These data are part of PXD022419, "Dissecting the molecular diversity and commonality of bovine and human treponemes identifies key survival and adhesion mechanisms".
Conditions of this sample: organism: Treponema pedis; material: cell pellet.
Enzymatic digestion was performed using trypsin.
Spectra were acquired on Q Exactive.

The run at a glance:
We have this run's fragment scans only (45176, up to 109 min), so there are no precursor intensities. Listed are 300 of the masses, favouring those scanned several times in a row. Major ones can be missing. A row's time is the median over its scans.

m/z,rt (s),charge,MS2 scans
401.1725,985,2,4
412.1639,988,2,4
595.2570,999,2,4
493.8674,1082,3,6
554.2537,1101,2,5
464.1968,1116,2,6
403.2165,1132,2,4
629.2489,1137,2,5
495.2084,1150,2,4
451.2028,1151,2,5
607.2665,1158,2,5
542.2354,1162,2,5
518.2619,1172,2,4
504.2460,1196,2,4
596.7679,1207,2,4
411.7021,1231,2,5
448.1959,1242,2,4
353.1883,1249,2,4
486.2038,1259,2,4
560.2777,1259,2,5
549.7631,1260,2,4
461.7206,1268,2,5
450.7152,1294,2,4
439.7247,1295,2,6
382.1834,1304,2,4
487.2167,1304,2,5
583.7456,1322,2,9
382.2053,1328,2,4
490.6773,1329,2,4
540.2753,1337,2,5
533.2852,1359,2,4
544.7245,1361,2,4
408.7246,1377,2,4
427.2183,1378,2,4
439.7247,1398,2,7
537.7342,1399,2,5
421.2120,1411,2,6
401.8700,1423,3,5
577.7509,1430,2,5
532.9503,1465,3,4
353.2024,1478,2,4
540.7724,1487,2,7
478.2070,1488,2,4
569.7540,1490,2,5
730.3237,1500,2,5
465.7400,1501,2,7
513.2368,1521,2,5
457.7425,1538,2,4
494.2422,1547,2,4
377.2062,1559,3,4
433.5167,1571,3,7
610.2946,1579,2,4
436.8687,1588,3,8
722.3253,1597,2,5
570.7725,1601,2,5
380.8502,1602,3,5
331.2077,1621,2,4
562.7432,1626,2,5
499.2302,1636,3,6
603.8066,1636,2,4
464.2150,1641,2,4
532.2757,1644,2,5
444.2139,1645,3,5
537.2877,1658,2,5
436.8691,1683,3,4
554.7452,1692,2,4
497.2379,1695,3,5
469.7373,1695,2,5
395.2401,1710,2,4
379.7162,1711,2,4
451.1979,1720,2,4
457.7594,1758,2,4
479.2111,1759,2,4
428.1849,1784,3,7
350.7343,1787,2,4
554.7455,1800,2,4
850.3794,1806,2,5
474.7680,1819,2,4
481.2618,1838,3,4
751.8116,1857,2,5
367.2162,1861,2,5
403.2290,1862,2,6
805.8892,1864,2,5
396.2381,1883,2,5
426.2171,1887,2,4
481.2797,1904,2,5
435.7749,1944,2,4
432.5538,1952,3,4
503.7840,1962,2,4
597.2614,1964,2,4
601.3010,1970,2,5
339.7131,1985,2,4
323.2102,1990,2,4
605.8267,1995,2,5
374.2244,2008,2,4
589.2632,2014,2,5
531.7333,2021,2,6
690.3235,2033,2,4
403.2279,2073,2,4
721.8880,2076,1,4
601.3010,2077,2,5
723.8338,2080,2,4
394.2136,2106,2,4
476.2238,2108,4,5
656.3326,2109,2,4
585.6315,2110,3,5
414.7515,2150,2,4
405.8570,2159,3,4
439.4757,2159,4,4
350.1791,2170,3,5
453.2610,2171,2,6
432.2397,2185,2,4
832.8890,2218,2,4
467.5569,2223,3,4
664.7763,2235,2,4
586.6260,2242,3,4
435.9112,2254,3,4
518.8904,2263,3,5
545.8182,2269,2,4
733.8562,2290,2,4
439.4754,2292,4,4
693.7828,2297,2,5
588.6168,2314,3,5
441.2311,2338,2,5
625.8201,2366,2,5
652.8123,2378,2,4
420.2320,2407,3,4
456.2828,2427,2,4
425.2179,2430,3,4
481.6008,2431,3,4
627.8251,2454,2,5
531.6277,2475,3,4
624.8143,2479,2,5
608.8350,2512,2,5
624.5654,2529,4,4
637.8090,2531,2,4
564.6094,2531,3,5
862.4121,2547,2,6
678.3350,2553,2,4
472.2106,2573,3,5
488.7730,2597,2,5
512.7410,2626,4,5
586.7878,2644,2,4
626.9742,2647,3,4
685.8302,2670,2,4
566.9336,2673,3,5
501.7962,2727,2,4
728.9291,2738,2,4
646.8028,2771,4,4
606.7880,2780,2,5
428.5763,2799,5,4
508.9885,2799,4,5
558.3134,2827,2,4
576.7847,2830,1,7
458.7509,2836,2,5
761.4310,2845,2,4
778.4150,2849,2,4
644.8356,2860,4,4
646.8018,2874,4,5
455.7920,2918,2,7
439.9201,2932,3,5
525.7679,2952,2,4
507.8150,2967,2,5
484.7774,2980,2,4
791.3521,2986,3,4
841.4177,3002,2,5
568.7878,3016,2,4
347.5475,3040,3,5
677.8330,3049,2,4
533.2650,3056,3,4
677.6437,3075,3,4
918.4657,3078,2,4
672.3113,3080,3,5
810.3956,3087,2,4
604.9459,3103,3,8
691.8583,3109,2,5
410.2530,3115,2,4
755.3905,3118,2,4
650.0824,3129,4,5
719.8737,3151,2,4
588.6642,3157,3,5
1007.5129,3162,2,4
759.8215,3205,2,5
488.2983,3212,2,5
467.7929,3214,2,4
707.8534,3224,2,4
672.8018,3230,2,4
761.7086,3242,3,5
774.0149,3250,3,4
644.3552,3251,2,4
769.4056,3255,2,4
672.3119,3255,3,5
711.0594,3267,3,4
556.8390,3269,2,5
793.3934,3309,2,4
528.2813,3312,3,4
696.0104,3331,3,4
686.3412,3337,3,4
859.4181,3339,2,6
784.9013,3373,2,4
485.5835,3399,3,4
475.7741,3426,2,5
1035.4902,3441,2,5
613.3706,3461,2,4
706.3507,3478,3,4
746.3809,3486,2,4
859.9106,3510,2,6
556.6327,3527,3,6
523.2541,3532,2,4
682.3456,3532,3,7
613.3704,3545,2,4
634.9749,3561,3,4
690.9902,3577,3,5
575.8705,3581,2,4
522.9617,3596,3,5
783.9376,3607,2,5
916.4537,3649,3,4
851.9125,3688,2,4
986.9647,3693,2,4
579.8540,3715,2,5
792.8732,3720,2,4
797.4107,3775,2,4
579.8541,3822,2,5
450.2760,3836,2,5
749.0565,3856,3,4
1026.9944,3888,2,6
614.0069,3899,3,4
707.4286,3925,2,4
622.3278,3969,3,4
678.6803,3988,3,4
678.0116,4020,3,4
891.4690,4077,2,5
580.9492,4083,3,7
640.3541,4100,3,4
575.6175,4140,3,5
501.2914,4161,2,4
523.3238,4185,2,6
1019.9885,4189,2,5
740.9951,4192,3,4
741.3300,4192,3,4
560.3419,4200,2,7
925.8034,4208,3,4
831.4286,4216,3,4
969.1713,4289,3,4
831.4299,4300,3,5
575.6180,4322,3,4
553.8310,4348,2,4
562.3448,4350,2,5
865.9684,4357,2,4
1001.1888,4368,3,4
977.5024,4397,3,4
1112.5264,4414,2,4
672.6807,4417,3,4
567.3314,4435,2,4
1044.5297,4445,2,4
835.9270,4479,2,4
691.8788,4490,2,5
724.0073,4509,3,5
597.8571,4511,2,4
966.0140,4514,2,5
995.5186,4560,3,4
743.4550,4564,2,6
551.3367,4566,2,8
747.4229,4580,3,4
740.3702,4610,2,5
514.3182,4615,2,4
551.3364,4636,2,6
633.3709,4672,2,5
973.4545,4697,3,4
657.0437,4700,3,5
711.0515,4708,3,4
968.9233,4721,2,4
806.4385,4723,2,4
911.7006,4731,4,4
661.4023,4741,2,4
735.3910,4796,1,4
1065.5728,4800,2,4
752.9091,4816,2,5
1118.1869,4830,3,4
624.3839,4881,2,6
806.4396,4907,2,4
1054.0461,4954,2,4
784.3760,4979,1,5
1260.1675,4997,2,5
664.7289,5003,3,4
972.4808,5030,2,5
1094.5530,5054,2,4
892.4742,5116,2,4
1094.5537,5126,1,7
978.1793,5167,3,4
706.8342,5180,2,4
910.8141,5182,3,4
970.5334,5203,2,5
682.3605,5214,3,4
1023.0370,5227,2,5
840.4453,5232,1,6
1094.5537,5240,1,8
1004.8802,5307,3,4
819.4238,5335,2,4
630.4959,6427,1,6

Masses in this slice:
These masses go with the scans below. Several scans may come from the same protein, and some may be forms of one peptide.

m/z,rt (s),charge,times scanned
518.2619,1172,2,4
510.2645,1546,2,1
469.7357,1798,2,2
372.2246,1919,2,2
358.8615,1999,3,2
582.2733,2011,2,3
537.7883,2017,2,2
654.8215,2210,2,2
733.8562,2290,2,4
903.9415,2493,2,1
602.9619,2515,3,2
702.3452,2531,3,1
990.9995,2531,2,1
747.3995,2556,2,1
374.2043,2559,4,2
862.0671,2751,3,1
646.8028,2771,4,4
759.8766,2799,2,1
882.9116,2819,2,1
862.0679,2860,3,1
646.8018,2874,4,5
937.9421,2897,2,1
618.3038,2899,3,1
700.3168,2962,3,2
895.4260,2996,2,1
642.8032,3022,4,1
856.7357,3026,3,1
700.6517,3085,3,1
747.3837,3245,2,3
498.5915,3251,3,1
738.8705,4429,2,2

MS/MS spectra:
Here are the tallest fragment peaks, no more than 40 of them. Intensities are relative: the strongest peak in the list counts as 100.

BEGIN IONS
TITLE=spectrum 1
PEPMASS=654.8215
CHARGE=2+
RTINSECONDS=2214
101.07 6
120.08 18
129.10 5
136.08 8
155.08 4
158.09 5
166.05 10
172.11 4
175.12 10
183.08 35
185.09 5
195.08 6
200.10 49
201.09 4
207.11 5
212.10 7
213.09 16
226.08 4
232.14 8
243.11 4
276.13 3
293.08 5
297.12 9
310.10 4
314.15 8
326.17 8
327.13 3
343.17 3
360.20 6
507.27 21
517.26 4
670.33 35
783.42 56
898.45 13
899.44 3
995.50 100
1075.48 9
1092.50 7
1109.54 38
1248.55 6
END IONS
Annotation: 175.12 [y1], 232.14 [y2], 360.20 [y3], 507.27 [y4], 670.33 [y5], 783.42 [y6], 898.45 [y7], 995.50 [y8], 1109.54 [y9], 200.10 [b2], 314.15 [b3], 158.09 [y1-17], 343.17 [y3-17], 1092.50 [y9-17], 183.08 [b2-17], 297.12 [b3-17], 172.11 [a2], 185.09 [internal PD-28], 212.10 [internal NP], 213.09 [internal PD], 243.11 [internal QN], 276.13 [internal FQ], 327.13 [internal NPD], 101.07 [Imm-Q], 120.08 [Imm-F], 136.08 [Imm-Y]
What it could be:
1. AQNPDIYFQGR - 99%
Protein: Pyruvate ferredoxin/flavodoxin oxidoreductase (TPE_0803, S6A867, Treponema pedis)

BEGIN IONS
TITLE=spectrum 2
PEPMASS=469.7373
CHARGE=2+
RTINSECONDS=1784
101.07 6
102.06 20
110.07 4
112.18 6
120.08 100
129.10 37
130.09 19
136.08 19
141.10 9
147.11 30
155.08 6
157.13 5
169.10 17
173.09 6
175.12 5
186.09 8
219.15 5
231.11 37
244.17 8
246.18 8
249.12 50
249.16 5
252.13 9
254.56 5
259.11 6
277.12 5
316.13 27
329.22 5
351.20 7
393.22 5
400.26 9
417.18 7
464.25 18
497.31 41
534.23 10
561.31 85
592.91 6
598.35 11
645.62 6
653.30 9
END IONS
Annotation: 147.11 [y1], 246.18 [y2], 393.22 [y3], 464.25 [y4], 561.31 [y5], 277.12 [b2], 129.10 [y1-18], 130.09 [y1-17], 329.22 [y3-64], 400.26 [y4-64], 497.31 [y5-64], 598.35 [y6-64], 259.11 [b2-18], 102.06 [a1], 249.12 [a2], 141.10 [internal PA-28], 169.10 [internal PA], 316.13 [internal PAM(ox)], 120.08 [Imm-F]
What it could be:
1. EFTPAM(ox)VK - 99%
Protein: Pyruvate ferredoxin/flavodoxin oxidoreductase (TPE_0803, S6A867, Treponema pedis)

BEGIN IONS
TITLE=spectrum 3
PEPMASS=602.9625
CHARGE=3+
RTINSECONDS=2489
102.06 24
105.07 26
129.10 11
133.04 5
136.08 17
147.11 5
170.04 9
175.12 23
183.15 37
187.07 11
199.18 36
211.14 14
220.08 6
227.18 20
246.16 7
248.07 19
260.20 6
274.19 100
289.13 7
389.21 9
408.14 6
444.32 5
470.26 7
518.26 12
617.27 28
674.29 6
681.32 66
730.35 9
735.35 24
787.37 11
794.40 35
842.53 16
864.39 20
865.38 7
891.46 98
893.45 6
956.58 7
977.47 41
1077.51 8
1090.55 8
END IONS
Annotation: 175.12 [y1], 274.19 [y2], 389.21 [y3], 518.26 [y4], 681.32 [y5], 794.40 [y6], 891.46 [y7], 1077.51 [y9], 289.13 [b2], 617.27 [b6], 730.35 [b7], 787.37 [b8], 133.04 [a1], 183.15 [internal PL-28], 187.07 [internal GE], 211.14 [internal PL], 408.14 [internal YED], 102.06 [Imm-E], 136.08 [Imm-Y]
What it could be:
1. C(cam)KEAGALGEPLYEDVR - 99%
Protein: Pyruvate ferredoxin/flavodoxin oxidoreductase (TPE_0803, S6A867, Treponema pedis)

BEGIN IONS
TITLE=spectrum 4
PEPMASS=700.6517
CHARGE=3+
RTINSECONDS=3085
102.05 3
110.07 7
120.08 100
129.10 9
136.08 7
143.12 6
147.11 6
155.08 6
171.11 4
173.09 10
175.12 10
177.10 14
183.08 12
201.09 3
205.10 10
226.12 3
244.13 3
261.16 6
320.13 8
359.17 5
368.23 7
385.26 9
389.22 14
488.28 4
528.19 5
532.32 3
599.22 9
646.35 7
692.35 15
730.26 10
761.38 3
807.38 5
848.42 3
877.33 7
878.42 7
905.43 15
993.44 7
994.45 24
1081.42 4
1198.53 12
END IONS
Annotation: 147.11 [y1], 261.16 [y2], 389.22 [y4], 488.28 [y5], 646.35 [y7], 761.38 [y8], 848.42 [y9], 905.43 [y10], 528.19 [b4], 599.22 [b5], 730.26 [b6], 877.33 [b7], 1081.42 [b9], 129.10 [y1-18], 244.13 [y2-17], 143.12 [internal GL-28], 171.11 [internal GL], 177.10 [internal FG-28], 205.10 [internal FG], 110.07 [Imm-H], 120.08 [Imm-F]
What it could be:
1. DM(ox)HQAMFFGLGSDGTVGANK isolated at M+1 - 98%
Protein: Pyruvate ferredoxin/flavodoxin oxidoreductase (TPE_0803, S6A867, Treponema pedis)

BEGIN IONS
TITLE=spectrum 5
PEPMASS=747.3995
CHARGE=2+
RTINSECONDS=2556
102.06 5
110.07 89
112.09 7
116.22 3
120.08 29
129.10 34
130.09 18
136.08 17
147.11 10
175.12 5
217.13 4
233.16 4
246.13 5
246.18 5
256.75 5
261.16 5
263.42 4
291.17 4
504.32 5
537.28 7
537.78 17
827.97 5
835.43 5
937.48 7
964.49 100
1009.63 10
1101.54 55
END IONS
Annotation: 147.11 [y1], 246.18 [y2], 835.43 [b7], 964.49 [b8], 1101.54 [b9], 129.10 [y1-18], 130.09 [y1-17], 102.06 [Imm-E], 110.07 [Imm-H], 112.09 [Imm-R-17], 120.08 [Imm-F], 136.08 [Imm-Y]
What it could be:
1. LYRPFSAEHFVK - 85%
Protein: Pyruvate ferredoxin/flavodoxin oxidoreductase (TPE_0803, S6A867, Treponema pedis)

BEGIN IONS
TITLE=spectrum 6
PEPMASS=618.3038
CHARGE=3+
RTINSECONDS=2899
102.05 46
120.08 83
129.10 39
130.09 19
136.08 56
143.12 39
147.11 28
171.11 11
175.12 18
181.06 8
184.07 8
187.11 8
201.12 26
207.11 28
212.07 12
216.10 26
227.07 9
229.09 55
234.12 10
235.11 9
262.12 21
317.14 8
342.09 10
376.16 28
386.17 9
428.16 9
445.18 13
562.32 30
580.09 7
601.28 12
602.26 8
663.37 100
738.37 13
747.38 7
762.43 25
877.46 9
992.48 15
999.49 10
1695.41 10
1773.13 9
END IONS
Annotation: 147.11 [y1], 562.32 [y5], 663.37 [y6], 762.43 [y7], 877.46 [y8], 992.48 [y9], 229.09 [b2], 376.16 [b3], 129.10 [y1-18], 130.09 [y1-17], 212.07 [b2-17], 445.18 [b4-18], 601.28 [b6-18], 602.26 [b6-17], 143.12 [internal GI-28], 171.11 [internal GI], 187.11 [internal SV], 201.12 [internal VT], 207.11 [internal FS-28], 216.10 [internal TN], 234.12 [internal NF-28], 235.11 [internal FS], 262.12 [internal NF], 317.14 [internal TNT], 102.05 [Imm-E], 120.08 [Imm-F]
What it could be:
1. NNFSVGIEDDVTNTSIK - 99%
Protein: Pyruvate ferredoxin/flavodoxin oxidoreductase (TPE_0803, S6A867, Treponema pedis)

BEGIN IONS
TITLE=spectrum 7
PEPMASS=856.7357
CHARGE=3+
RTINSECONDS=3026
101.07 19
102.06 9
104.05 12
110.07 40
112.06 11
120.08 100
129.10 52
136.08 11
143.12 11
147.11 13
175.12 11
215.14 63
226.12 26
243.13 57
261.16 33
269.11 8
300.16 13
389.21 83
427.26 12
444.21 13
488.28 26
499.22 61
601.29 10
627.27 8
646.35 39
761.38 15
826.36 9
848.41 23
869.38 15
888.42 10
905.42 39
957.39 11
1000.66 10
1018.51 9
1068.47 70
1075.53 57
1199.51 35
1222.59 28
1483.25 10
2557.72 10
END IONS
Annotation: 147.11 [y1], 261.16 [y2], 389.21 [y4], 488.28 [y5], 646.35 [y7], 761.38 [y8], 848.41 [y9], 905.42 [y10], 1018.51 [y11], 1075.53 [y12], 1222.59 [y13], 243.13 [b2], 601.29 [b5], 869.38 [b7], 499.22 [b8^2+], 1068.47 [b9], 1199.51 [b10], 129.10 [y1-18], 888.42 [y10-17], 444.21 [y10-18^2+], 215.14 [a2], 269.11 [internal MH], 101.07 [Imm-Q], 102.06 [Imm-E], 104.05 [Imm-M], 110.07 [Imm-H], 120.08 [Imm-F]
What it could be:
1. LEDKDMHQAMFFGLGSDGTVGANK - 99%
Protein: Pyruvate ferredoxin/flavodoxin oxidoreductase (TPE_0803, S6A867, Treponema pedis)

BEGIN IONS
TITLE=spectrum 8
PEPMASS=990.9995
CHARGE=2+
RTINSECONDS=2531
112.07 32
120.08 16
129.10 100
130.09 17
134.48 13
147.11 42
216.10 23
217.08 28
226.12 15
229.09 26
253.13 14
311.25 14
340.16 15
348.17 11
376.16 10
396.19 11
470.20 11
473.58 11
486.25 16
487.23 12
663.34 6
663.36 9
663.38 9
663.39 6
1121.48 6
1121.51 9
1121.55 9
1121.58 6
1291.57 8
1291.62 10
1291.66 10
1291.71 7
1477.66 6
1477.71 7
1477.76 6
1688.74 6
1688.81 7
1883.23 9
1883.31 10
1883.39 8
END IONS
Annotation: 147.11 [y1], 663.36 [y6], 1121.55 [y10], 1291.62 [y12], 1477.76 [y14], 129.10 [y1-18], 130.09 [y1-17], 226.12 [b2-17], 340.16 [b3-17], 486.25 [b4-18], 487.23 [b4-17], 376.16 [internal NNF], 120.08 [Imm-F]
What it could be:
1. KNNFSVGIEDDVTNTSIK - 90%
Protein: Pyruvate ferredoxin/flavodoxin oxidoreductase (TPE_0803, S6A867, Treponema pedis)

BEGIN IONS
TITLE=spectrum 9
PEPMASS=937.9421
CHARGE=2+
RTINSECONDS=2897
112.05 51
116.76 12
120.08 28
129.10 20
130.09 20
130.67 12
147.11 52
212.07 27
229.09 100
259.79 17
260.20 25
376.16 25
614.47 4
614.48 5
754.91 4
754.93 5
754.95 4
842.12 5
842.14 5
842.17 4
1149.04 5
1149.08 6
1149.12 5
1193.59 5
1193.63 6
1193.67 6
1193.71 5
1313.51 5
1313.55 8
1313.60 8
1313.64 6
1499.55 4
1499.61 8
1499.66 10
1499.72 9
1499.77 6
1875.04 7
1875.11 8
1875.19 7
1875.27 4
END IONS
Annotation: 147.11 [y1], 260.20 [y2], 1313.60 [y12], 1499.72 [y14], 229.09 [b2], 376.16 [b3], 1313.55 [b12], 129.10 [y1-18], 130.09 [y1-17], 212.07 [b2-17], 120.08 [Imm-F]
What it could be:
1. NNFSVGIEDDVTNTSIK, carrying a sodium ion in place of a proton (+21.982 Da) at an undetermined site - 40%
Protein: Pyruvate ferredoxin/flavodoxin oxidoreductase (TPE_0803, S6A867, Treponema pedis), if the peptide is right

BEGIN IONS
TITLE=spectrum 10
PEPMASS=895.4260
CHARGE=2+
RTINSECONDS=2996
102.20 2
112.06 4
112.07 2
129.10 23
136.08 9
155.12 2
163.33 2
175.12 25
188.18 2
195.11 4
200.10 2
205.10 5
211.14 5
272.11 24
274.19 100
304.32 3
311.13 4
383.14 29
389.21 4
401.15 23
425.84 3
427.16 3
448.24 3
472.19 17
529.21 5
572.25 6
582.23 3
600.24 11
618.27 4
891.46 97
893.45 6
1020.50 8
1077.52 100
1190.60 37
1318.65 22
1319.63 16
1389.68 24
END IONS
Against scan 3, this peptide measures about 17.03 Da lighter. Shared peaks include that scan's y1, y2, y3, y7 and y9. Shifted by that mass: scan 3's b2 to 272.11, b6 to 600.24.
Annotation: 175.12 [y1], 274.19 [y2], 389.21 [y3], 891.46 [y7], 1020.50 [y8], 1077.52 [y9], 1190.60 [y10], 1318.65 [y12], 272.11 [b2], 401.15 [b3], 472.19 [b4], 529.21 [b5], 600.24 [b6], 383.14 [b3-18], 582.23 [b6-18], 572.25 [a6], 200.10 [internal AGA], 211.14 [internal PL], 136.08 [Imm-Y]
What it could be:
1. C(pyrocam)KEAGALGEPLYEDVR - 75%
Protein: Pyruvate ferredoxin/flavodoxin oxidoreductase (TPE_0803, S6A867, Treponema pedis), if the peptide is right

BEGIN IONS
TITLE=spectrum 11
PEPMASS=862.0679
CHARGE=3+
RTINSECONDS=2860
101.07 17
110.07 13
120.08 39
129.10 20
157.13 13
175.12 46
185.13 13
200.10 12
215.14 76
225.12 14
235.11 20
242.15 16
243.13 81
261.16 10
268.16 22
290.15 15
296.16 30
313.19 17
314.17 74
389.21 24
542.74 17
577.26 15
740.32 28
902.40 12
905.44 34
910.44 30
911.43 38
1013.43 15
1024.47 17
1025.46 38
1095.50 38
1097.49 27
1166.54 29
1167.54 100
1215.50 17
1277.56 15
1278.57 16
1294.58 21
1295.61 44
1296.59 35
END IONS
Relative to scan 7, the neutral mass is about 16.00 Da heavier. Recurring here: scan 7's b2, y2 and y4. Moved by the same mass: scan 7's b10 to 1215.50.
Annotation: 261.16 [y2], 389.21 [y4], 905.44 [y10], 243.13 [b2], 1013.43 [b8], 542.74 [b9^2+], 1215.50 [b10], 129.10 [y1-18], 910.44 [y18-17^2+], 225.12 [b2-18], 215.14 [a2], 101.07 [Imm-Q], 110.07 [Imm-H], 120.08 [Imm-F]
What it could be:
1. LEDKDM(ox)HQAMFFGLGSDGTVGANK - 90%
Protein: Pyruvate ferredoxin/flavodoxin oxidoreductase (TPE_0803, S6A867, Treponema pedis)
Likely also present: ELAIQAANGIYSAEDR/2 at m/z 860.93, with 175.12 [y1], 290.15 [y2], 314.17 [b3], 577.26 [y5], 740.32 [y6], 1024.47 [y9], 1095.50 [y10], 1166.54 [y11]

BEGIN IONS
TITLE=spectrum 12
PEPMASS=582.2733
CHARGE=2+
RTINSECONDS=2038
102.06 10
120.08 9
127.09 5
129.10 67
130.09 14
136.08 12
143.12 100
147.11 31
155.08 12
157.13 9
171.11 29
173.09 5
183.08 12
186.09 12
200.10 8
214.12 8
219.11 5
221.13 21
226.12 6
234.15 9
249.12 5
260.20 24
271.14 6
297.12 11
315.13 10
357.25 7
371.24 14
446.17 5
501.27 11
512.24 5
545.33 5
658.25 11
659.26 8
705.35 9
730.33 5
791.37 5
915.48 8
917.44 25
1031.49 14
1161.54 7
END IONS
Annotation: 147.11 [y1], 234.15 [y2], 512.24 [y4], 730.33 [y6], 200.10 [b2], 271.14 [b3], 129.10 [y1-18], 130.09 [y1-17], 183.08 [b2-17], 120.08 [Imm-F], 136.08 [Imm-Y]
What it could be:
1. AQAYFAYDSK - 99%
Protein: Pyruvate ferredoxin/flavodoxin oxidoreductase (TPE_0803, S6A867, Treponema pedis)

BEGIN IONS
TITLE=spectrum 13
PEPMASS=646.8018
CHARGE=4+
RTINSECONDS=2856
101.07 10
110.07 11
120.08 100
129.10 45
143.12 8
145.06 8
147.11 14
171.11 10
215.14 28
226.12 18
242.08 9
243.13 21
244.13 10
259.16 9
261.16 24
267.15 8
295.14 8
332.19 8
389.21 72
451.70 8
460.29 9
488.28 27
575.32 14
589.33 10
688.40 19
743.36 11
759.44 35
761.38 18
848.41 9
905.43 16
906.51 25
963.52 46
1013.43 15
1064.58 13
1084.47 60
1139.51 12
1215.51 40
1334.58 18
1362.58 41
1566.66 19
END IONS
The same neutral mass as scan 11, in a different charge state and at about the same time. Recurring here: that scan's b2, b8, b10, y2, y4 and y10.
Annotation: 147.11 [y1], 261.16 [y2], 332.19 [y3], 389.21 [y4], 488.28 [y5], 589.33 [y6], 761.38 [y8], 848.41 [y9], 905.43 [y10], 243.13 [b2], 1013.43 [b8], 1084.47 [b9], 1215.51 [b10], 1362.58 [b11], 1566.66 [b13], 129.10 [y1-18], 244.13 [y2-17], 743.36 [y8-18], 215.14 [a2], 1334.58 [a11], 143.12 [internal GL-28], 145.06 [internal GS], 171.11 [internal GL], 267.15 [internal FF-28], 295.14 [internal FF], 101.07 [Imm-Q], 110.07 [Imm-H], 120.08 [Imm-F]
What it could be:
1. LEDKDM(ox)HQAMFFGLGSDGTVGANK - 99%
Protein: Pyruvate ferredoxin/flavodoxin oxidoreductase (TPE_0803, S6A867, Treponema pedis)
Likely also present: AGTTGFALDTLAR/2 at m/z 647.34, with 460.29 [y4], 575.32 [y5], 688.40 [y6], 759.44 [y7], 906.51 [y8], 963.52 [y9], 1064.58 [y10]

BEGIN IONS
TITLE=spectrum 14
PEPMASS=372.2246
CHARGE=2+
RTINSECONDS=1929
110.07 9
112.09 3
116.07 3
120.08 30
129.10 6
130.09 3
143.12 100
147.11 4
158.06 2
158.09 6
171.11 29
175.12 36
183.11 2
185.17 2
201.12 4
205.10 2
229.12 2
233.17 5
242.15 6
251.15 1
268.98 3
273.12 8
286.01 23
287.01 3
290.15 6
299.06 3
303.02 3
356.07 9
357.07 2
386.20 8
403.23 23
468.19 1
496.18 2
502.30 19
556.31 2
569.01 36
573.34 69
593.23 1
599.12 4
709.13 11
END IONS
Annotation: 175.12 [y1], 290.15 [y2], 403.23 [y3], 502.30 [y4], 573.34 [y5], 171.11 [b2], 242.15 [b3], 158.09 [y1-17], 273.12 [y2-17], 386.20 [y3-17], 556.31 [y5-17], 143.12 [a2], 201.12 [internal LD-28], 229.12 [internal LD], 112.09 [Imm-R-17]
What it could be:
1. GIAVLDR - 99%
Protein: Pyruvate ferredoxin/flavodoxin oxidoreductase (TPE_0803, S6A867, Treponema pedis)

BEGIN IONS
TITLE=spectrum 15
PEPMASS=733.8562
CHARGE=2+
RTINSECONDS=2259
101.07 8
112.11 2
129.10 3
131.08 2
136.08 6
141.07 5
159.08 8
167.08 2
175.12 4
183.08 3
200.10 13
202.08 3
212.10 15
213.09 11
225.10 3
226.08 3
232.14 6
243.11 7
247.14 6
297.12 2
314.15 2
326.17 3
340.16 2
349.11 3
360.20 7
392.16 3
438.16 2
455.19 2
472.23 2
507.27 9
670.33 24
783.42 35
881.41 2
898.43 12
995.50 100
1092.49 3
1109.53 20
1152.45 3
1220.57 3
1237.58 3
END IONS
Relative to scan 1, the neutral mass is about 158.07 Da heavier. Recurring here: scan 1's y2, y3, y4, y5, y6, y7, y8 and y9.
Annotation: 175.12 [y1], 232.14 [y2], 360.20 [y3], 507.27 [y4], 670.33 [y5], 783.42 [y6], 898.43 [y7], 995.50 [y8], 1109.53 [y9], 1237.58 [y10], 159.08 [b2], 881.41 [y7-17], 1220.57 [y10-17], 141.07 [b2-18], 212.10 [b3-18], 340.16 [b4-18], 455.19 [b5-17], 131.08 [a2], 200.10 [internal AQ], 213.09 [internal PD], 243.11 [internal QN], 314.15 [internal AQN], 101.07 [Imm-Q], 136.08 [Imm-Y]
What it could be:
1. GTAQNPDIYFQGR - 99%
Protein: Pyruvate ferredoxin/flavodoxin oxidoreductase (TPE_0803, S6A867, Treponema pedis)

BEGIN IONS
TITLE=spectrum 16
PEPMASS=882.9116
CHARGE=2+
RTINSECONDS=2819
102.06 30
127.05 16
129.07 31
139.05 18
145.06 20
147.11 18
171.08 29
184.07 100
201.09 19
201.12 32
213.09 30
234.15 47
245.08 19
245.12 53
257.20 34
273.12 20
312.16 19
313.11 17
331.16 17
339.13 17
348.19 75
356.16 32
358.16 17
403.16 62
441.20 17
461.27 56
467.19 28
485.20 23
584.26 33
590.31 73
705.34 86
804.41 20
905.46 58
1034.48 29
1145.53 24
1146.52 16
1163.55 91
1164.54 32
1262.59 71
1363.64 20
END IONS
Annotation: 147.11 [y1], 234.15 [y2], 348.19 [y3], 461.27 [y4], 590.31 [y5], 705.34 [y6], 804.41 [y7], 905.46 [y8], 1163.55 [y10], 1363.64 [y12], 145.06 [b2], 273.12 [b4], 331.16 [y3-17], 1145.53 [y10-18], 1146.52 [y10-17], 127.05 [b2-18], 184.07 [b3-18], 485.20 [b6-18], 584.26 [b7-18], 245.12 [a4], 129.07 [internal GA], 201.09 [internal AE], 201.12 [internal TV], 245.08 [internal DE], 358.16 [internal VEE], 102.06 [Imm-E]
What it could be:
1. GSGAETVEETVDELNSK - 99%
Protein: Pyruvate ferredoxin/flavodoxin oxidoreductase (TPE_0803, S6A867, Treponema pedis)

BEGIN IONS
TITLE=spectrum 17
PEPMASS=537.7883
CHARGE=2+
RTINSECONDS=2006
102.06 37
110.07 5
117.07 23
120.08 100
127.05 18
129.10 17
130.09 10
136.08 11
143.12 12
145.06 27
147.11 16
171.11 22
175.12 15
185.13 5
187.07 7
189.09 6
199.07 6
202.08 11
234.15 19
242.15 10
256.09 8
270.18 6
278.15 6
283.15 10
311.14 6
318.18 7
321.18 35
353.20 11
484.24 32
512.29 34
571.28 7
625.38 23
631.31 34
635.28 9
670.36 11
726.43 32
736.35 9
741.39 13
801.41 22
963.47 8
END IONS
Annotation: 175.12 [y1], 512.29 [y4], 625.38 [y5], 726.43 [y6], 145.06 [b2], 202.08 [b3], 127.05 [b2-18], 117.07 [a2], 110.07 [Imm-H], 120.08 [Imm-F]
What it could be:
1. SGGFTISHLR - 99%
Protein: Pyruvate ferredoxin/flavodoxin oxidoreductase (TPE_0803, S6A867, Treponema pedis)
Likely also present: GSEGLFYSSK/2 at m/z 537.76, with 147.11 [y1], 234.15 [y2], 321.18 [y3], 484.24 [y4], 631.31 [y5], 801.41 [y7]

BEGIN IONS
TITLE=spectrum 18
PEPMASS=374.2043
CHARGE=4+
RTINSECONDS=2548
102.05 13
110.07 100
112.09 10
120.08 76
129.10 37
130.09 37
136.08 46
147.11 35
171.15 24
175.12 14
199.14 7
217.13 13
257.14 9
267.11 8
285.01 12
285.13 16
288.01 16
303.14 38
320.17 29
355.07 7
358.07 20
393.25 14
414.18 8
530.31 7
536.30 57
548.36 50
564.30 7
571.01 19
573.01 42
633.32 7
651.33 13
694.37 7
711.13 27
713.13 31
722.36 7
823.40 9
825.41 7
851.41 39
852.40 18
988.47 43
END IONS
Annotation: 147.11 [y1], 393.25 [y3], 217.13 [b3^2+], 530.31 [b4], 129.10 [y1-18], 130.09 [y1-17], 257.14 [b4-17^2+], 414.18 [internal EHF], 102.05 [Imm-E], 110.07 [Imm-H], 112.09 [Imm-R-17], 120.08 [Imm-F], 136.08 [Imm-Y]
What it could be:
1. LYRPFSAEHFVK - 90%
Protein: Pyruvate ferredoxin/flavodoxin oxidoreductase (TPE_0803, S6A867, Treponema pedis)

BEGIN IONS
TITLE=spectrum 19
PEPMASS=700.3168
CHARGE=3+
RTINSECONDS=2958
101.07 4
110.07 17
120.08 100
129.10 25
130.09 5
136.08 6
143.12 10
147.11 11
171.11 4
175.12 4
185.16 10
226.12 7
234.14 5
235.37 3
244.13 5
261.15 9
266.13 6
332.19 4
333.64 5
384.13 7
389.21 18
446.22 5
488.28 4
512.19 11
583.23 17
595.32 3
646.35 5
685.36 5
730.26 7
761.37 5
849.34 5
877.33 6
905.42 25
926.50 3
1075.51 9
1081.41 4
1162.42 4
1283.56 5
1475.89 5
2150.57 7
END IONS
Against scan 13, the neutral mass is about 485.25 Da lighter. Shared peaks include scan 13's y1, y2, y3, y4, y5, y8 and y10. Moved by the same mass: scan 13's b10 to 730.26 (b6 here), b11 to 877.33 (b7 here), b13 to 1081.41 (b9 here).
Annotation: 147.11 [y1], 261.15 [y2], 332.19 [y3], 389.21 [y4], 488.28 [y5], 646.35 [y7], 761.37 [y8], 905.42 [y10], 384.13 [b3], 512.19 [b4], 583.23 [b5], 730.26 [b6], 877.33 [b7], 1081.41 [b9], 129.10 [y1-18], 130.09 [y1-17], 244.13 [y2-17], 849.34 [a7], 143.12 [internal GL-28], 171.11 [internal GL], 266.13 [internal HQ], 101.07 [Imm-Q], 110.07 [Imm-H], 120.08 [Imm-F]
What it could be:
1. DMHQAM(ox)FFGLGSDGTVGANK - 99%
Protein: Pyruvate ferredoxin/flavodoxin oxidoreductase (TPE_0803, S6A867, Treponema pedis)

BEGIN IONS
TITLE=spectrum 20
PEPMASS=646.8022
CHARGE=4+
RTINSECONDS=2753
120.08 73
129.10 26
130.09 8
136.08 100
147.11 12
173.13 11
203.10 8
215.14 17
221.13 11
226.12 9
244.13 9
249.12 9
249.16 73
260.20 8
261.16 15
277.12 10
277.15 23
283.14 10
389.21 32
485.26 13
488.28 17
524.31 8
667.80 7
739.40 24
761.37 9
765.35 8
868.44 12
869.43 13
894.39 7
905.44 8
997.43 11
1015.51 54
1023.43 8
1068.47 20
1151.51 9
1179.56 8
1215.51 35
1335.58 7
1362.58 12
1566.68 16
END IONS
The same precursor as scan 13, but 2 min earlier. A modification may sit on another residue here, which would move the fragments between the two sites. Shared peaks include scan 13's b11, b13, y1, y2, y4, y5, y8 and y10.
Annotation: 147.11 [y1], 261.16 [y2], 389.21 [y4], 488.28 [y5], 761.37 [y8], 905.44 [y10], 997.43 [b8], 1068.47 [b9], 1215.51 [b10], 1362.58 [b11], 1566.68 [b13], 129.10 [y1-18], 130.09 [y1-17], 244.13 [y2-17], 1151.51 [b10-64], 215.14 [a2], 120.08 [Imm-F]
What it could be:
1. LEDKDMHQAM(ox)FFGLGSDGTVGANK - 75%
2. LEDKDM(ox)HQAMFFGLGSDGTVGANK - 10%
Same sequence; the site is what is uncertain.
Protein: Pyruvate ferredoxin/flavodoxin oxidoreductase (TPE_0803, S6A867, Treponema pedis)
Likely also present: LYFESQTYLK/2 at m/z 646.33, with 260.20 [y2], 277.15 [b2], 524.31 [y4], 739.40 [y6], 868.44 [y7], 1015.51 [y8]

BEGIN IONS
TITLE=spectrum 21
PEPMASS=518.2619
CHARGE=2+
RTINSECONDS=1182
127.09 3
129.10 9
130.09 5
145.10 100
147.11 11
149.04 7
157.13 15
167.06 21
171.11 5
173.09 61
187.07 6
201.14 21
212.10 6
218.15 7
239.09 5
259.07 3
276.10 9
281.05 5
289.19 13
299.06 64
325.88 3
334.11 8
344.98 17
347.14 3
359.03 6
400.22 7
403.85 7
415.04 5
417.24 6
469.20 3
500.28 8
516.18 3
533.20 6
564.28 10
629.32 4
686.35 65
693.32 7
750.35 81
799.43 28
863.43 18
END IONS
Annotation: 147.11 [y1], 218.15 [y2], 289.19 [y3], 417.24 [y4], 564.28 [y5], 693.32 [y6], 750.35 [y7], 863.43 [y8], 173.09 [b2], 129.10 [y1-18], 130.09 [y1-17], 400.22 [y4-17], 500.28 [y5-64], 629.32 [y6-64], 686.35 [y7-64], 799.43 [y8-64], 145.10 [a2], 171.11 [internal IG], 187.07 [internal GE], 276.10 [internal M(ox)Q], 334.11 [internal GEM(ox)], 347.14 [internal M(ox)QA]
What it could be:
1. TAIGEM(ox)QAAK - 99%
Protein: Pyruvate ferredoxin/flavodoxin oxidoreductase (TPE_0803, S6A867, Treponema pedis)

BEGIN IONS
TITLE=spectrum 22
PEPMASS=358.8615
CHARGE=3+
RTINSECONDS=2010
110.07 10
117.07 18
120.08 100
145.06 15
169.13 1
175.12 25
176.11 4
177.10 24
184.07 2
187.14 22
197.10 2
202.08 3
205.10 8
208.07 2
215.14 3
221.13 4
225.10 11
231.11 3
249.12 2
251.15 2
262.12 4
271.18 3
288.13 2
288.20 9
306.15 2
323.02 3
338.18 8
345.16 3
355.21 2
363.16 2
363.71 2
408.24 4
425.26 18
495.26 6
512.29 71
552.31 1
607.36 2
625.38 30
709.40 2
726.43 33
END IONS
Same neutral mass as scan 17, at another charge and at about the same time. The peaks in common include scan 17's b2, b3, y1, y4, y5 and y6.
Annotation: 175.12 [y1], 288.20 [y2], 425.26 [y3], 512.29 [y4], 625.38 [y5], 726.43 [y6], 363.71 [y6^2+], 145.06 [b2], 202.08 [b3], 271.18 [y2-17], 408.24 [y3-17], 495.26 [y4-17], 607.36 [y5-18], 709.40 [y6-17], 184.07 [b3-18], 117.07 [a2], 177.10 [internal GF-28], 187.14 [internal TI-28], 197.10 [internal SH-28], 205.10 [internal GF], 215.14 [internal TI], 221.13 [internal FT-28], 225.10 [internal SH], 231.11 [internal FT-18], 249.12 [internal FT], 251.15 [internal HL], 262.12 [internal GGF], 288.13 [internal GFT-18], 306.15 [internal GFT], 338.18 [internal ISH], 363.16 [internal GGFT], 110.07 [Imm-H], 120.08 [Imm-F]
What it could be:
1. SGGFTISHLR - 99%
Protein: Pyruvate ferredoxin/flavodoxin oxidoreductase (TPE_0803, S6A867, Treponema pedis)

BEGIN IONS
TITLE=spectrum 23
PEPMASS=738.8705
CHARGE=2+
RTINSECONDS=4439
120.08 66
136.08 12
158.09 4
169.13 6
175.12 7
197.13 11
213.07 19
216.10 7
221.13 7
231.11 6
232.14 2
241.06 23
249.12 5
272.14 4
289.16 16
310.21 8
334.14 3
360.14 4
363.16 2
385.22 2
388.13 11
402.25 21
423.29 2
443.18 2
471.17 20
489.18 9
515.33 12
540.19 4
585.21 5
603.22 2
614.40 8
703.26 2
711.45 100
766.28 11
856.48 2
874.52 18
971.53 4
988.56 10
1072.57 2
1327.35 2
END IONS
Annotation: 175.12 [y1], 232.14 [y2], 289.16 [y3], 402.25 [y4], 515.33 [y5], 614.40 [y6], 711.45 [y7], 874.52 [y8], 988.56 [y9], 241.06 [b2], 388.13 [b3], 489.18 [b4], 603.22 [b5], 766.28 [b6], 158.09 [y1-17], 272.14 [y3-17], 385.22 [y4-17], 971.53 [y9-17], 1072.57 [y10-17], 471.17 [b4-18], 585.21 [b5-18], 213.07 [a2], 360.14 [a3], 169.13 [internal PV-28], 197.13 [internal PV], 216.10 [internal TN], 221.13 [internal FT-28], 231.11 [internal FT-18], 249.12 [internal FT], 310.21 [internal PVI], 363.16 [internal FTN], 423.29 [internal PVIL], 120.08 [Imm-F], 136.08 [Imm-Y]
What it could be:
1. C(pyrocam)PFTNYPVILGGR - 75%
Protein: Pyruvate ferredoxin/flavodoxin oxidoreductase (TPE_0803, S6A867, Treponema pedis), if the peptide is right

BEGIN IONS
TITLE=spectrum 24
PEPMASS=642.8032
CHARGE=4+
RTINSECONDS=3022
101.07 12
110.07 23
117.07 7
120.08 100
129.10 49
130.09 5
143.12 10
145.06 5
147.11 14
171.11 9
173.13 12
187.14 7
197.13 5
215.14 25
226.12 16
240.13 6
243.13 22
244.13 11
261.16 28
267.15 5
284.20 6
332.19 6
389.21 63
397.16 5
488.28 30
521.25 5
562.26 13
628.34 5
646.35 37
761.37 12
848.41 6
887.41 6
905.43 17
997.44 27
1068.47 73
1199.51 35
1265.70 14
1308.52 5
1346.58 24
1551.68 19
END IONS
Same neutral mass as scan 7, at another charge and at about the same time. Shared peaks include that scan's y1, y2, y4, y5, y7, y8, y9 and y10.
Annotation: 147.11 [y1], 261.16 [y2], 332.19 [y3], 389.21 [y4], 488.28 [y5], 646.35 [y7], 761.37 [y8], 848.41 [y9], 905.43 [y10], 243.13 [b2], 997.44 [b8], 1068.47 [b9], 1199.51 [b10], 1346.58 [b11], 129.10 [y1-18], 130.09 [y1-17], 244.13 [y2-17], 628.34 [y7-18], 887.41 [y10-18], 215.14 [a2], 117.07 [internal GS-28], 143.12 [internal GL-28], 145.06 [internal GS], 171.11 [internal GL], 397.16 [internal MHQ], 101.07 [Imm-Q], 110.07 [Imm-H], 120.08 [Imm-F]
What it could be:
1. LEDKDMHQAMFFGLGSDGTVGANK - 99%
Protein: Pyruvate ferredoxin/flavodoxin oxidoreductase (TPE_0803, S6A867, Treponema pedis)

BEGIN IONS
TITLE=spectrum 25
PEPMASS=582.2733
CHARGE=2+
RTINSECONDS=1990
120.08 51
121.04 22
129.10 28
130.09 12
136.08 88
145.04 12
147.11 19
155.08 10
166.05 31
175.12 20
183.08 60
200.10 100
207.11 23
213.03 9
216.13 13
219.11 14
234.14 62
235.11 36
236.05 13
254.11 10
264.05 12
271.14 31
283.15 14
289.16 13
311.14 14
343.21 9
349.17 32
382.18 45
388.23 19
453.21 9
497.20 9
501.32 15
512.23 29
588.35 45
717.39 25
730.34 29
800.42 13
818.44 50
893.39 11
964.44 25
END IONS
The same precursor as scan 12. Shared peaks include scan 12's b2, b3, y1, y2, y4 and y6.
Annotation: 147.11 [y1], 234.14 [y2], 349.17 [y3], 512.23 [y4], 730.34 [y6], 964.44 [y8], 200.10 [b2], 271.14 [b3], 129.10 [y1-18], 130.09 [y1-17], 216.13 [y2-18], 183.08 [b2-17], 254.11 [b3-17], 207.11 [internal AY-28], 219.11 [internal FA], 235.11 [internal AY], 283.15 [internal YF-28], 311.14 [internal YF], 382.18 [internal AYF], 453.21 [internal AYFA], 497.20 [internal FAYD], 120.08 [Imm-F], 136.08 [Imm-Y]
What it could be:
1. AQAYFAYDSK - 99%
Protein: Pyruvate ferredoxin/flavodoxin oxidoreductase (TPE_0803, S6A867, Treponema pedis)

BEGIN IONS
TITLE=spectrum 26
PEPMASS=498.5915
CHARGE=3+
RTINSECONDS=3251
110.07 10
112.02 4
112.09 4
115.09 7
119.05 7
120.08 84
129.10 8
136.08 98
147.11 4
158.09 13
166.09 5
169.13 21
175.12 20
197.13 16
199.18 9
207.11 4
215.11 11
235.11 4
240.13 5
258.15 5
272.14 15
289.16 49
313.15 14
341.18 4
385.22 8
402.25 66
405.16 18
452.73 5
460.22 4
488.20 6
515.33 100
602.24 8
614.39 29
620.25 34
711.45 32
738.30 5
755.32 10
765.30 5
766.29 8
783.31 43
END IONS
Annotation: 175.12 [y1], 289.16 [y3], 402.25 [y4], 515.33 [y5], 614.39 [y6], 711.45 [y7], 405.16 [b3], 620.25 [b5], 783.31 [b6], 158.09 [y1-17], 215.11 [y2-17], 272.14 [y3-17], 385.22 [y4-17], 488.20 [b4-18], 602.24 [b5-18], 765.30 [b6-18], 766.29 [b6-17], 755.32 [a6], 169.13 [internal PV-28], 197.13 [internal PV], 460.22 [internal PFTN], 112.09 [Imm-R-17], 120.08 [Imm-F], 136.08 [Imm-Y]
What it could be:
1. C(cam)PFTNYPVILGGR - 99%
Protein: Pyruvate ferredoxin/flavodoxin oxidoreductase (TPE_0803, S6A867, Treponema pedis)

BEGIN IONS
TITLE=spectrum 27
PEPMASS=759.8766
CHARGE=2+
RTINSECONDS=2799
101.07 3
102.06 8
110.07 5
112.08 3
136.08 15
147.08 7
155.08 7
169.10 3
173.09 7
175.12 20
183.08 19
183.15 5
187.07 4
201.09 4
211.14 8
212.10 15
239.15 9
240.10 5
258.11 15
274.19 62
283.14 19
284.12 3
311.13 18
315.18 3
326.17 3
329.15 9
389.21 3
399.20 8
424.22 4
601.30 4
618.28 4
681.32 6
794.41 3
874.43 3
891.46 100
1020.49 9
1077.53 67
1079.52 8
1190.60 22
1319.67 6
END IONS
Against scan 3, the neutral mass is about 288.13 Da lighter. Recurring here: that scan's y1, y2, y3, y5, y6, y7 and y9. Shifted by that mass: that scan's b6 to 329.15 (b4 here).
Annotation: 175.12 [y1], 274.19 [y2], 389.21 [y3], 681.32 [y5], 794.41 [y6], 891.46 [y7], 1020.49 [y8], 1077.53 [y9], 1190.60 [y10], 201.09 [b2], 258.11 [b3], 329.15 [b4], 874.43 [y7-17], 183.08 [b2-18], 240.10 [b3-18], 311.13 [b4-18], 424.22 [b5-18], 102.06 [a1], 173.09 [a2], 183.15 [internal PL-28], 187.07 [internal GE], 211.14 [internal PL], 284.12 [internal GEP], 618.28 [internal PLYED], 136.08 [Imm-Y]
What it could be:
1. EAGALGEPLYEDVR - 99%
Protein: Pyruvate ferredoxin/flavodoxin oxidoreductase (TPE_0803, S6A867, Treponema pedis)

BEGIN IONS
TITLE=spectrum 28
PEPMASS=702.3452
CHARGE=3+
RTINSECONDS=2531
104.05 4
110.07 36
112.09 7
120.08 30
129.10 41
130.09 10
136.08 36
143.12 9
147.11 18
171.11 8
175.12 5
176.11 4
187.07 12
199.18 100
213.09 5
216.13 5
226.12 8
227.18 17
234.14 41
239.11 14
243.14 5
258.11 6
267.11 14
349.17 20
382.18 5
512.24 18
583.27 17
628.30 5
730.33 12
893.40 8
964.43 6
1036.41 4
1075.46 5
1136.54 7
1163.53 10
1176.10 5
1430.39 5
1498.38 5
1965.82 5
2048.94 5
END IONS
Compared with scan 12, the neutral mass is about 941.48 Da heavier. Recurring here: that scan's y1, y2, y4 and y6.
Annotation: 147.11 [y1], 234.14 [y2], 349.17 [y3], 512.24 [y4], 583.27 [y5], 730.33 [y6], 893.40 [y7], 964.43 [y8], 1163.53 [y10], 227.18 [b2], 129.10 [y1-18], 130.09 [y1-17], 216.13 [y2-18], 1075.46 [y9-17], 199.18 [a2], 143.12 [internal IG-28], 171.11 [internal IG], 187.07 [internal GE], 243.14 [internal NK], 258.11 [internal GEA], 382.18 [internal AYF], 120.08 [Imm-F], 136.08 [Imm-Y]
What it could be:
1. IIGEATDNKAQAYFAYDSK - 99%
Protein: Pyruvate ferredoxin/flavodoxin oxidoreductase (TPE_0803, S6A867, Treponema pedis)

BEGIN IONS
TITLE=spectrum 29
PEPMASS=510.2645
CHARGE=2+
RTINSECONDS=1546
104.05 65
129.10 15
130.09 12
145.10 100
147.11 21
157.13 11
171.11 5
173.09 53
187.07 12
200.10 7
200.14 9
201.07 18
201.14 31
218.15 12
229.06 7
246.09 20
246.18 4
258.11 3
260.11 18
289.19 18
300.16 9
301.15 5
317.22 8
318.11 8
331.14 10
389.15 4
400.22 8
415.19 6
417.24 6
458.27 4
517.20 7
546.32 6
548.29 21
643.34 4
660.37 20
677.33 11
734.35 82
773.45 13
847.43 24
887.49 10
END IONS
Against scan 21, this peptide measures about 15.99 Da lighter. Recurring here: that scan's b2, y1, y2, y3 and y4. Shifted by that mass: that scan's y5 to 548.29, y6 to 677.33, y7 to 734.35, y8 to 847.43.
Annotation: 147.11 [y1], 218.15 [y2], 289.19 [y3], 417.24 [y4], 548.29 [y5], 677.33 [y6], 734.35 [y7], 847.43 [y8], 173.09 [b2], 129.10 [y1-18], 130.09 [y1-17], 200.14 [y2-18], 400.22 [y4-17], 145.10 [a2], 171.11 [internal IG], 187.07 [internal GE], 200.10 [internal QA], 260.11 [internal MQ], 300.16 [internal IGE], 318.11 [internal GEM], 331.14 [internal MQA], 389.15 [internal EMQ], 104.05 [Imm-M]
What it could be:
1. TAIGEMQAAK - 99%
Protein: Pyruvate ferredoxin/flavodoxin oxidoreductase (TPE_0803, S6A867, Treponema pedis)

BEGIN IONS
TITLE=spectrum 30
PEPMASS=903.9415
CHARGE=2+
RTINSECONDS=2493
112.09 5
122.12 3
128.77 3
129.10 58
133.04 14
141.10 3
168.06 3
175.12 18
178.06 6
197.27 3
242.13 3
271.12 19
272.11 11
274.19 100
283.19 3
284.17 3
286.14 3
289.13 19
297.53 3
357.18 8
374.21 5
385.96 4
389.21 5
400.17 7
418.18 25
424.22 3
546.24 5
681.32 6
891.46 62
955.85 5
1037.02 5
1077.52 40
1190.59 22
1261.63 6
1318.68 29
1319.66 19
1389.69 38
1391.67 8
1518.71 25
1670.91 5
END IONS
Same neutral mass as scan 3, at another charge and at about the same time. The peaks in common include that scan's b2, y1, y2, y3, y5, y7 and y9.
Annotation: 175.12 [y1], 274.19 [y2], 389.21 [y3], 681.32 [y5], 891.46 [y7], 1077.52 [y9], 1190.59 [y10], 1261.63 [y11], 1318.68 [y12], 1389.69 [y13], 289.13 [b2], 418.18 [b3], 546.24 [b5], 271.12 [b2-18], 272.11 [b2-17], 400.17 [b3-18], 133.04 [a1], 374.21 [internal PLY]
What it could be:
1. C(cam)KEAGALGEPLYEDVR - 99%
Protein: Pyruvate ferredoxin/flavodoxin oxidoreductase (TPE_0803, S6A867, Treponema pedis)

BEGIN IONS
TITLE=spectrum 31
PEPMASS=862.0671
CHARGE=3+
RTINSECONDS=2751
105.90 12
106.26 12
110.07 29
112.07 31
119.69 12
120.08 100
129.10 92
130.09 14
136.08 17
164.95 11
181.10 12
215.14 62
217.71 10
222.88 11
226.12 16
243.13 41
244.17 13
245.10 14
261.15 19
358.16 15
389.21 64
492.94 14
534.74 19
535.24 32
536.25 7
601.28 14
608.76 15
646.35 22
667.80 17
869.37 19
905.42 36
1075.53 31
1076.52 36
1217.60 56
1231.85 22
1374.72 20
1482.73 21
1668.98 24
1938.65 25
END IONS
Same neutral mass as scan 13, in a different charge state, but 2 min earlier. A modification may sit on another residue here, which would move the fragments between the two sites. Recurring here: scan 13's b2, y2, y4 and y10.
Annotation: 261.15 [y2], 389.21 [y4], 646.35 [y7], 905.42 [y10], 1075.53 [y12], 243.13 [b2], 358.16 [b3], 601.28 [b5], 869.37 [b7], 534.74 [b9^2+], 129.10 [y1-18], 130.09 [y1-17], 215.14 [a2], 110.07 [Imm-H], 120.08 [Imm-F]
What it could be:
1. LEDKDMHQAM(ox)FFGLGSDGTVGANK - 90%
Protein: Pyruvate ferredoxin/flavodoxin oxidoreductase (TPE_0803, S6A867, Treponema pedis)

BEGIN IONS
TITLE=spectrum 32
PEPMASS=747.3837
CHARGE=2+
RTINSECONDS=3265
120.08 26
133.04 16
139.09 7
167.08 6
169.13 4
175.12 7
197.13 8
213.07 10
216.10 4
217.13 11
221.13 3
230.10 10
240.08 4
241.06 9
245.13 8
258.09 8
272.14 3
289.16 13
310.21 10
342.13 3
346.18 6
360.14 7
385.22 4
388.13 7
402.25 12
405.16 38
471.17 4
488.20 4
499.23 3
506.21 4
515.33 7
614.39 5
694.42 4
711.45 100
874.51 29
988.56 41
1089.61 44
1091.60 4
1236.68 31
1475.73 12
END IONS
The same neutral mass as scan 26, at another charge and at about the same time. Recurring here: scan 26's b3, y1, y3, y4, y5, y6 and y7.
Annotation: 175.12 [y1], 289.16 [y3], 402.25 [y4], 515.33 [y5], 614.39 [y6], 711.45 [y7], 874.51 [y8], 988.56 [y9], 1089.61 [y10], 1236.68 [y11], 258.09 [b2], 405.16 [b3], 506.21 [b4], 272.14 [y3-17], 385.22 [y4-17], 694.42 [y7-17], 240.08 [b2-18], 488.20 [b4-18], 133.04 [a1], 230.10 [a2], 169.13 [internal PV-28], 197.13 [internal PV], 216.10 [internal TN], 217.13 [internal PF-28], 245.13 [internal PF], 310.21 [internal PVI], 346.18 [internal PFT], 120.08 [Imm-F]
What it could be:
1. C(cam)PFTNYPVILGGR - 99%
Protein: Pyruvate ferredoxin/flavodoxin oxidoreductase (TPE_0803, S6A867, Treponema pedis)

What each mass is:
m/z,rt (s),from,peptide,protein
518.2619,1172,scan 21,TAIGEM(ox)QAAK,Pyruvate ferredoxin/flavodoxin oxidoreductase (S6A867)
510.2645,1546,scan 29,TAIGEMQAAK,Pyruvate ferredoxin/flavodoxin oxidoreductase (S6A867)
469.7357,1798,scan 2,EFTPAM(ox)VK,Pyruvate ferredoxin/flavodoxin oxidoreductase (S6A867)
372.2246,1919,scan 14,GIAVLDR,Pyruvate ferredoxin/flavodoxin oxidoreductase (S6A867)
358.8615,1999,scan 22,SGGFTISHLR,Pyruvate ferredoxin/flavodoxin oxidoreductase (S6A867)
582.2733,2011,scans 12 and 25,AQAYFAYDSK,Pyruvate ferredoxin/flavodoxin oxidoreductase (S6A867)
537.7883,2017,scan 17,SGGFTISHLR,Pyruvate ferredoxin/flavodoxin oxidoreductase (S6A867)
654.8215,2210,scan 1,AQNPDIYFQGR,Pyruvate ferredoxin/flavodoxin oxidoreductase (S6A867)
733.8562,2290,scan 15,GTAQNPDIYFQGR,Pyruvate ferredoxin/flavodoxin oxidoreductase (S6A867)
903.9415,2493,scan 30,C(cam)KEAGALGEPLYEDVR,Pyruvate ferredoxin/flavodoxin oxidoreductase (S6A867)
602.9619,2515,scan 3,C(cam)KEAGALGEPLYEDVR,Pyruvate ferredoxin/flavodoxin oxidoreductase (S6A867)
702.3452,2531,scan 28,IIGEATDNKAQAYFAYDSK,Pyruvate ferredoxin/flavodoxin oxidoreductase (S6A867)
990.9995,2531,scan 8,KNNFSVGIEDDVTNTSIK,Pyruvate ferredoxin/flavodoxin oxidoreductase (S6A867)
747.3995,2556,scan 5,LYRPFSAEHFVK,Pyruvate ferredoxin/flavodoxin oxidoreductase (S6A867)
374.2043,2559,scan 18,LYRPFSAEHFVK,Pyruvate ferredoxin/flavodoxin oxidoreductase (S6A867)
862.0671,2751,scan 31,LEDKDMHQAM(ox)FFGLGSDGTVGANK,Pyruvate ferredoxin/flavodoxin oxidoreductase (S6A867)
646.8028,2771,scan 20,LEDKDMHQAM(ox)FFGLGSDGTVGANK (site uncertain),Pyruvate ferredoxin/flavodoxin oxidoreductase (S6A867)
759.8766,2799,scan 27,EAGALGEPLYEDVR,Pyruvate ferredoxin/flavodoxin oxidoreductase (S6A867)
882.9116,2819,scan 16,GSGAETVEETVDELNSK,Pyruvate ferredoxin/flavodoxin oxidoreductase (S6A867)
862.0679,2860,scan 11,LEDKDM(ox)HQAMFFGLGSDGTVGANK,Pyruvate ferredoxin/flavodoxin oxidoreductase (S6A867)
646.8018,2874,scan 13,LEDKDM(ox)HQAMFFGLGSDGTVGANK,Pyruvate ferredoxin/flavodoxin oxidoreductase (S6A867)
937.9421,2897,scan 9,"NNFSVGIEDDVTNTSIK and a sodium ion in place of a proton (+21.982 Da), position not fixed by the fragments (only a guess)","Pyruvate ferredoxin/flavodoxin oxidoreductase (S6A867), if the peptide is right"
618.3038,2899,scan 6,NNFSVGIEDDVTNTSIK,Pyruvate ferredoxin/flavodoxin oxidoreductase (S6A867)
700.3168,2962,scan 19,DMHQAM(ox)FFGLGSDGTVGANK,Pyruvate ferredoxin/flavodoxin oxidoreductase (S6A867)
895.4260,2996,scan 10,C(pyrocam)KEAGALGEPLYEDVR (uncertain),"Pyruvate ferredoxin/flavodoxin oxidoreductase (S6A867), if the peptide is right"
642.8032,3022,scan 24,LEDKDMHQAMFFGLGSDGTVGANK,Pyruvate ferredoxin/flavodoxin oxidoreductase (S6A867)
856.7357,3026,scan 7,LEDKDMHQAMFFGLGSDGTVGANK,Pyruvate ferredoxin/flavodoxin oxidoreductase (S6A867)
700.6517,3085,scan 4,DM(ox)HQAMFFGLGSDGTVGANK isolated at M+1,Pyruvate ferredoxin/flavodoxin oxidoreductase (S6A867)
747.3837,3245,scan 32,C(cam)PFTNYPVILGGR,Pyruvate ferredoxin/flavodoxin oxidoreductase (S6A867)
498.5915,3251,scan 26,C(cam)PFTNYPVILGGR,Pyruvate ferredoxin/flavodoxin oxidoreductase (S6A867)
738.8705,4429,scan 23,C(pyrocam)PFTNYPVILGGR (uncertain),"Pyruvate ferredoxin/flavodoxin oxidoreductase (S6A867), if the peptide is right"

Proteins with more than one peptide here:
- Scans 1, 2, 3, 4, 5, 6, 7, 8, 11, 12, 13, 14, 15, 16, 17, 18, 19, 20, 21, 22, 24, 25, 26, 27, 28, 29, 30, 31 and 32: 17 peptides of Pyruvate ferredoxin/flavodoxin oxidoreductase (TPE_0803, S6A867, Treponema pedis). These scans cover residues 211-223, 271-287, 298-309, 317-349, 351-363, 370-377, 388-405, 412-435, 440-458 and 460-469 of its 1178 residues. Scans 9, 10 and 23 may belong here too.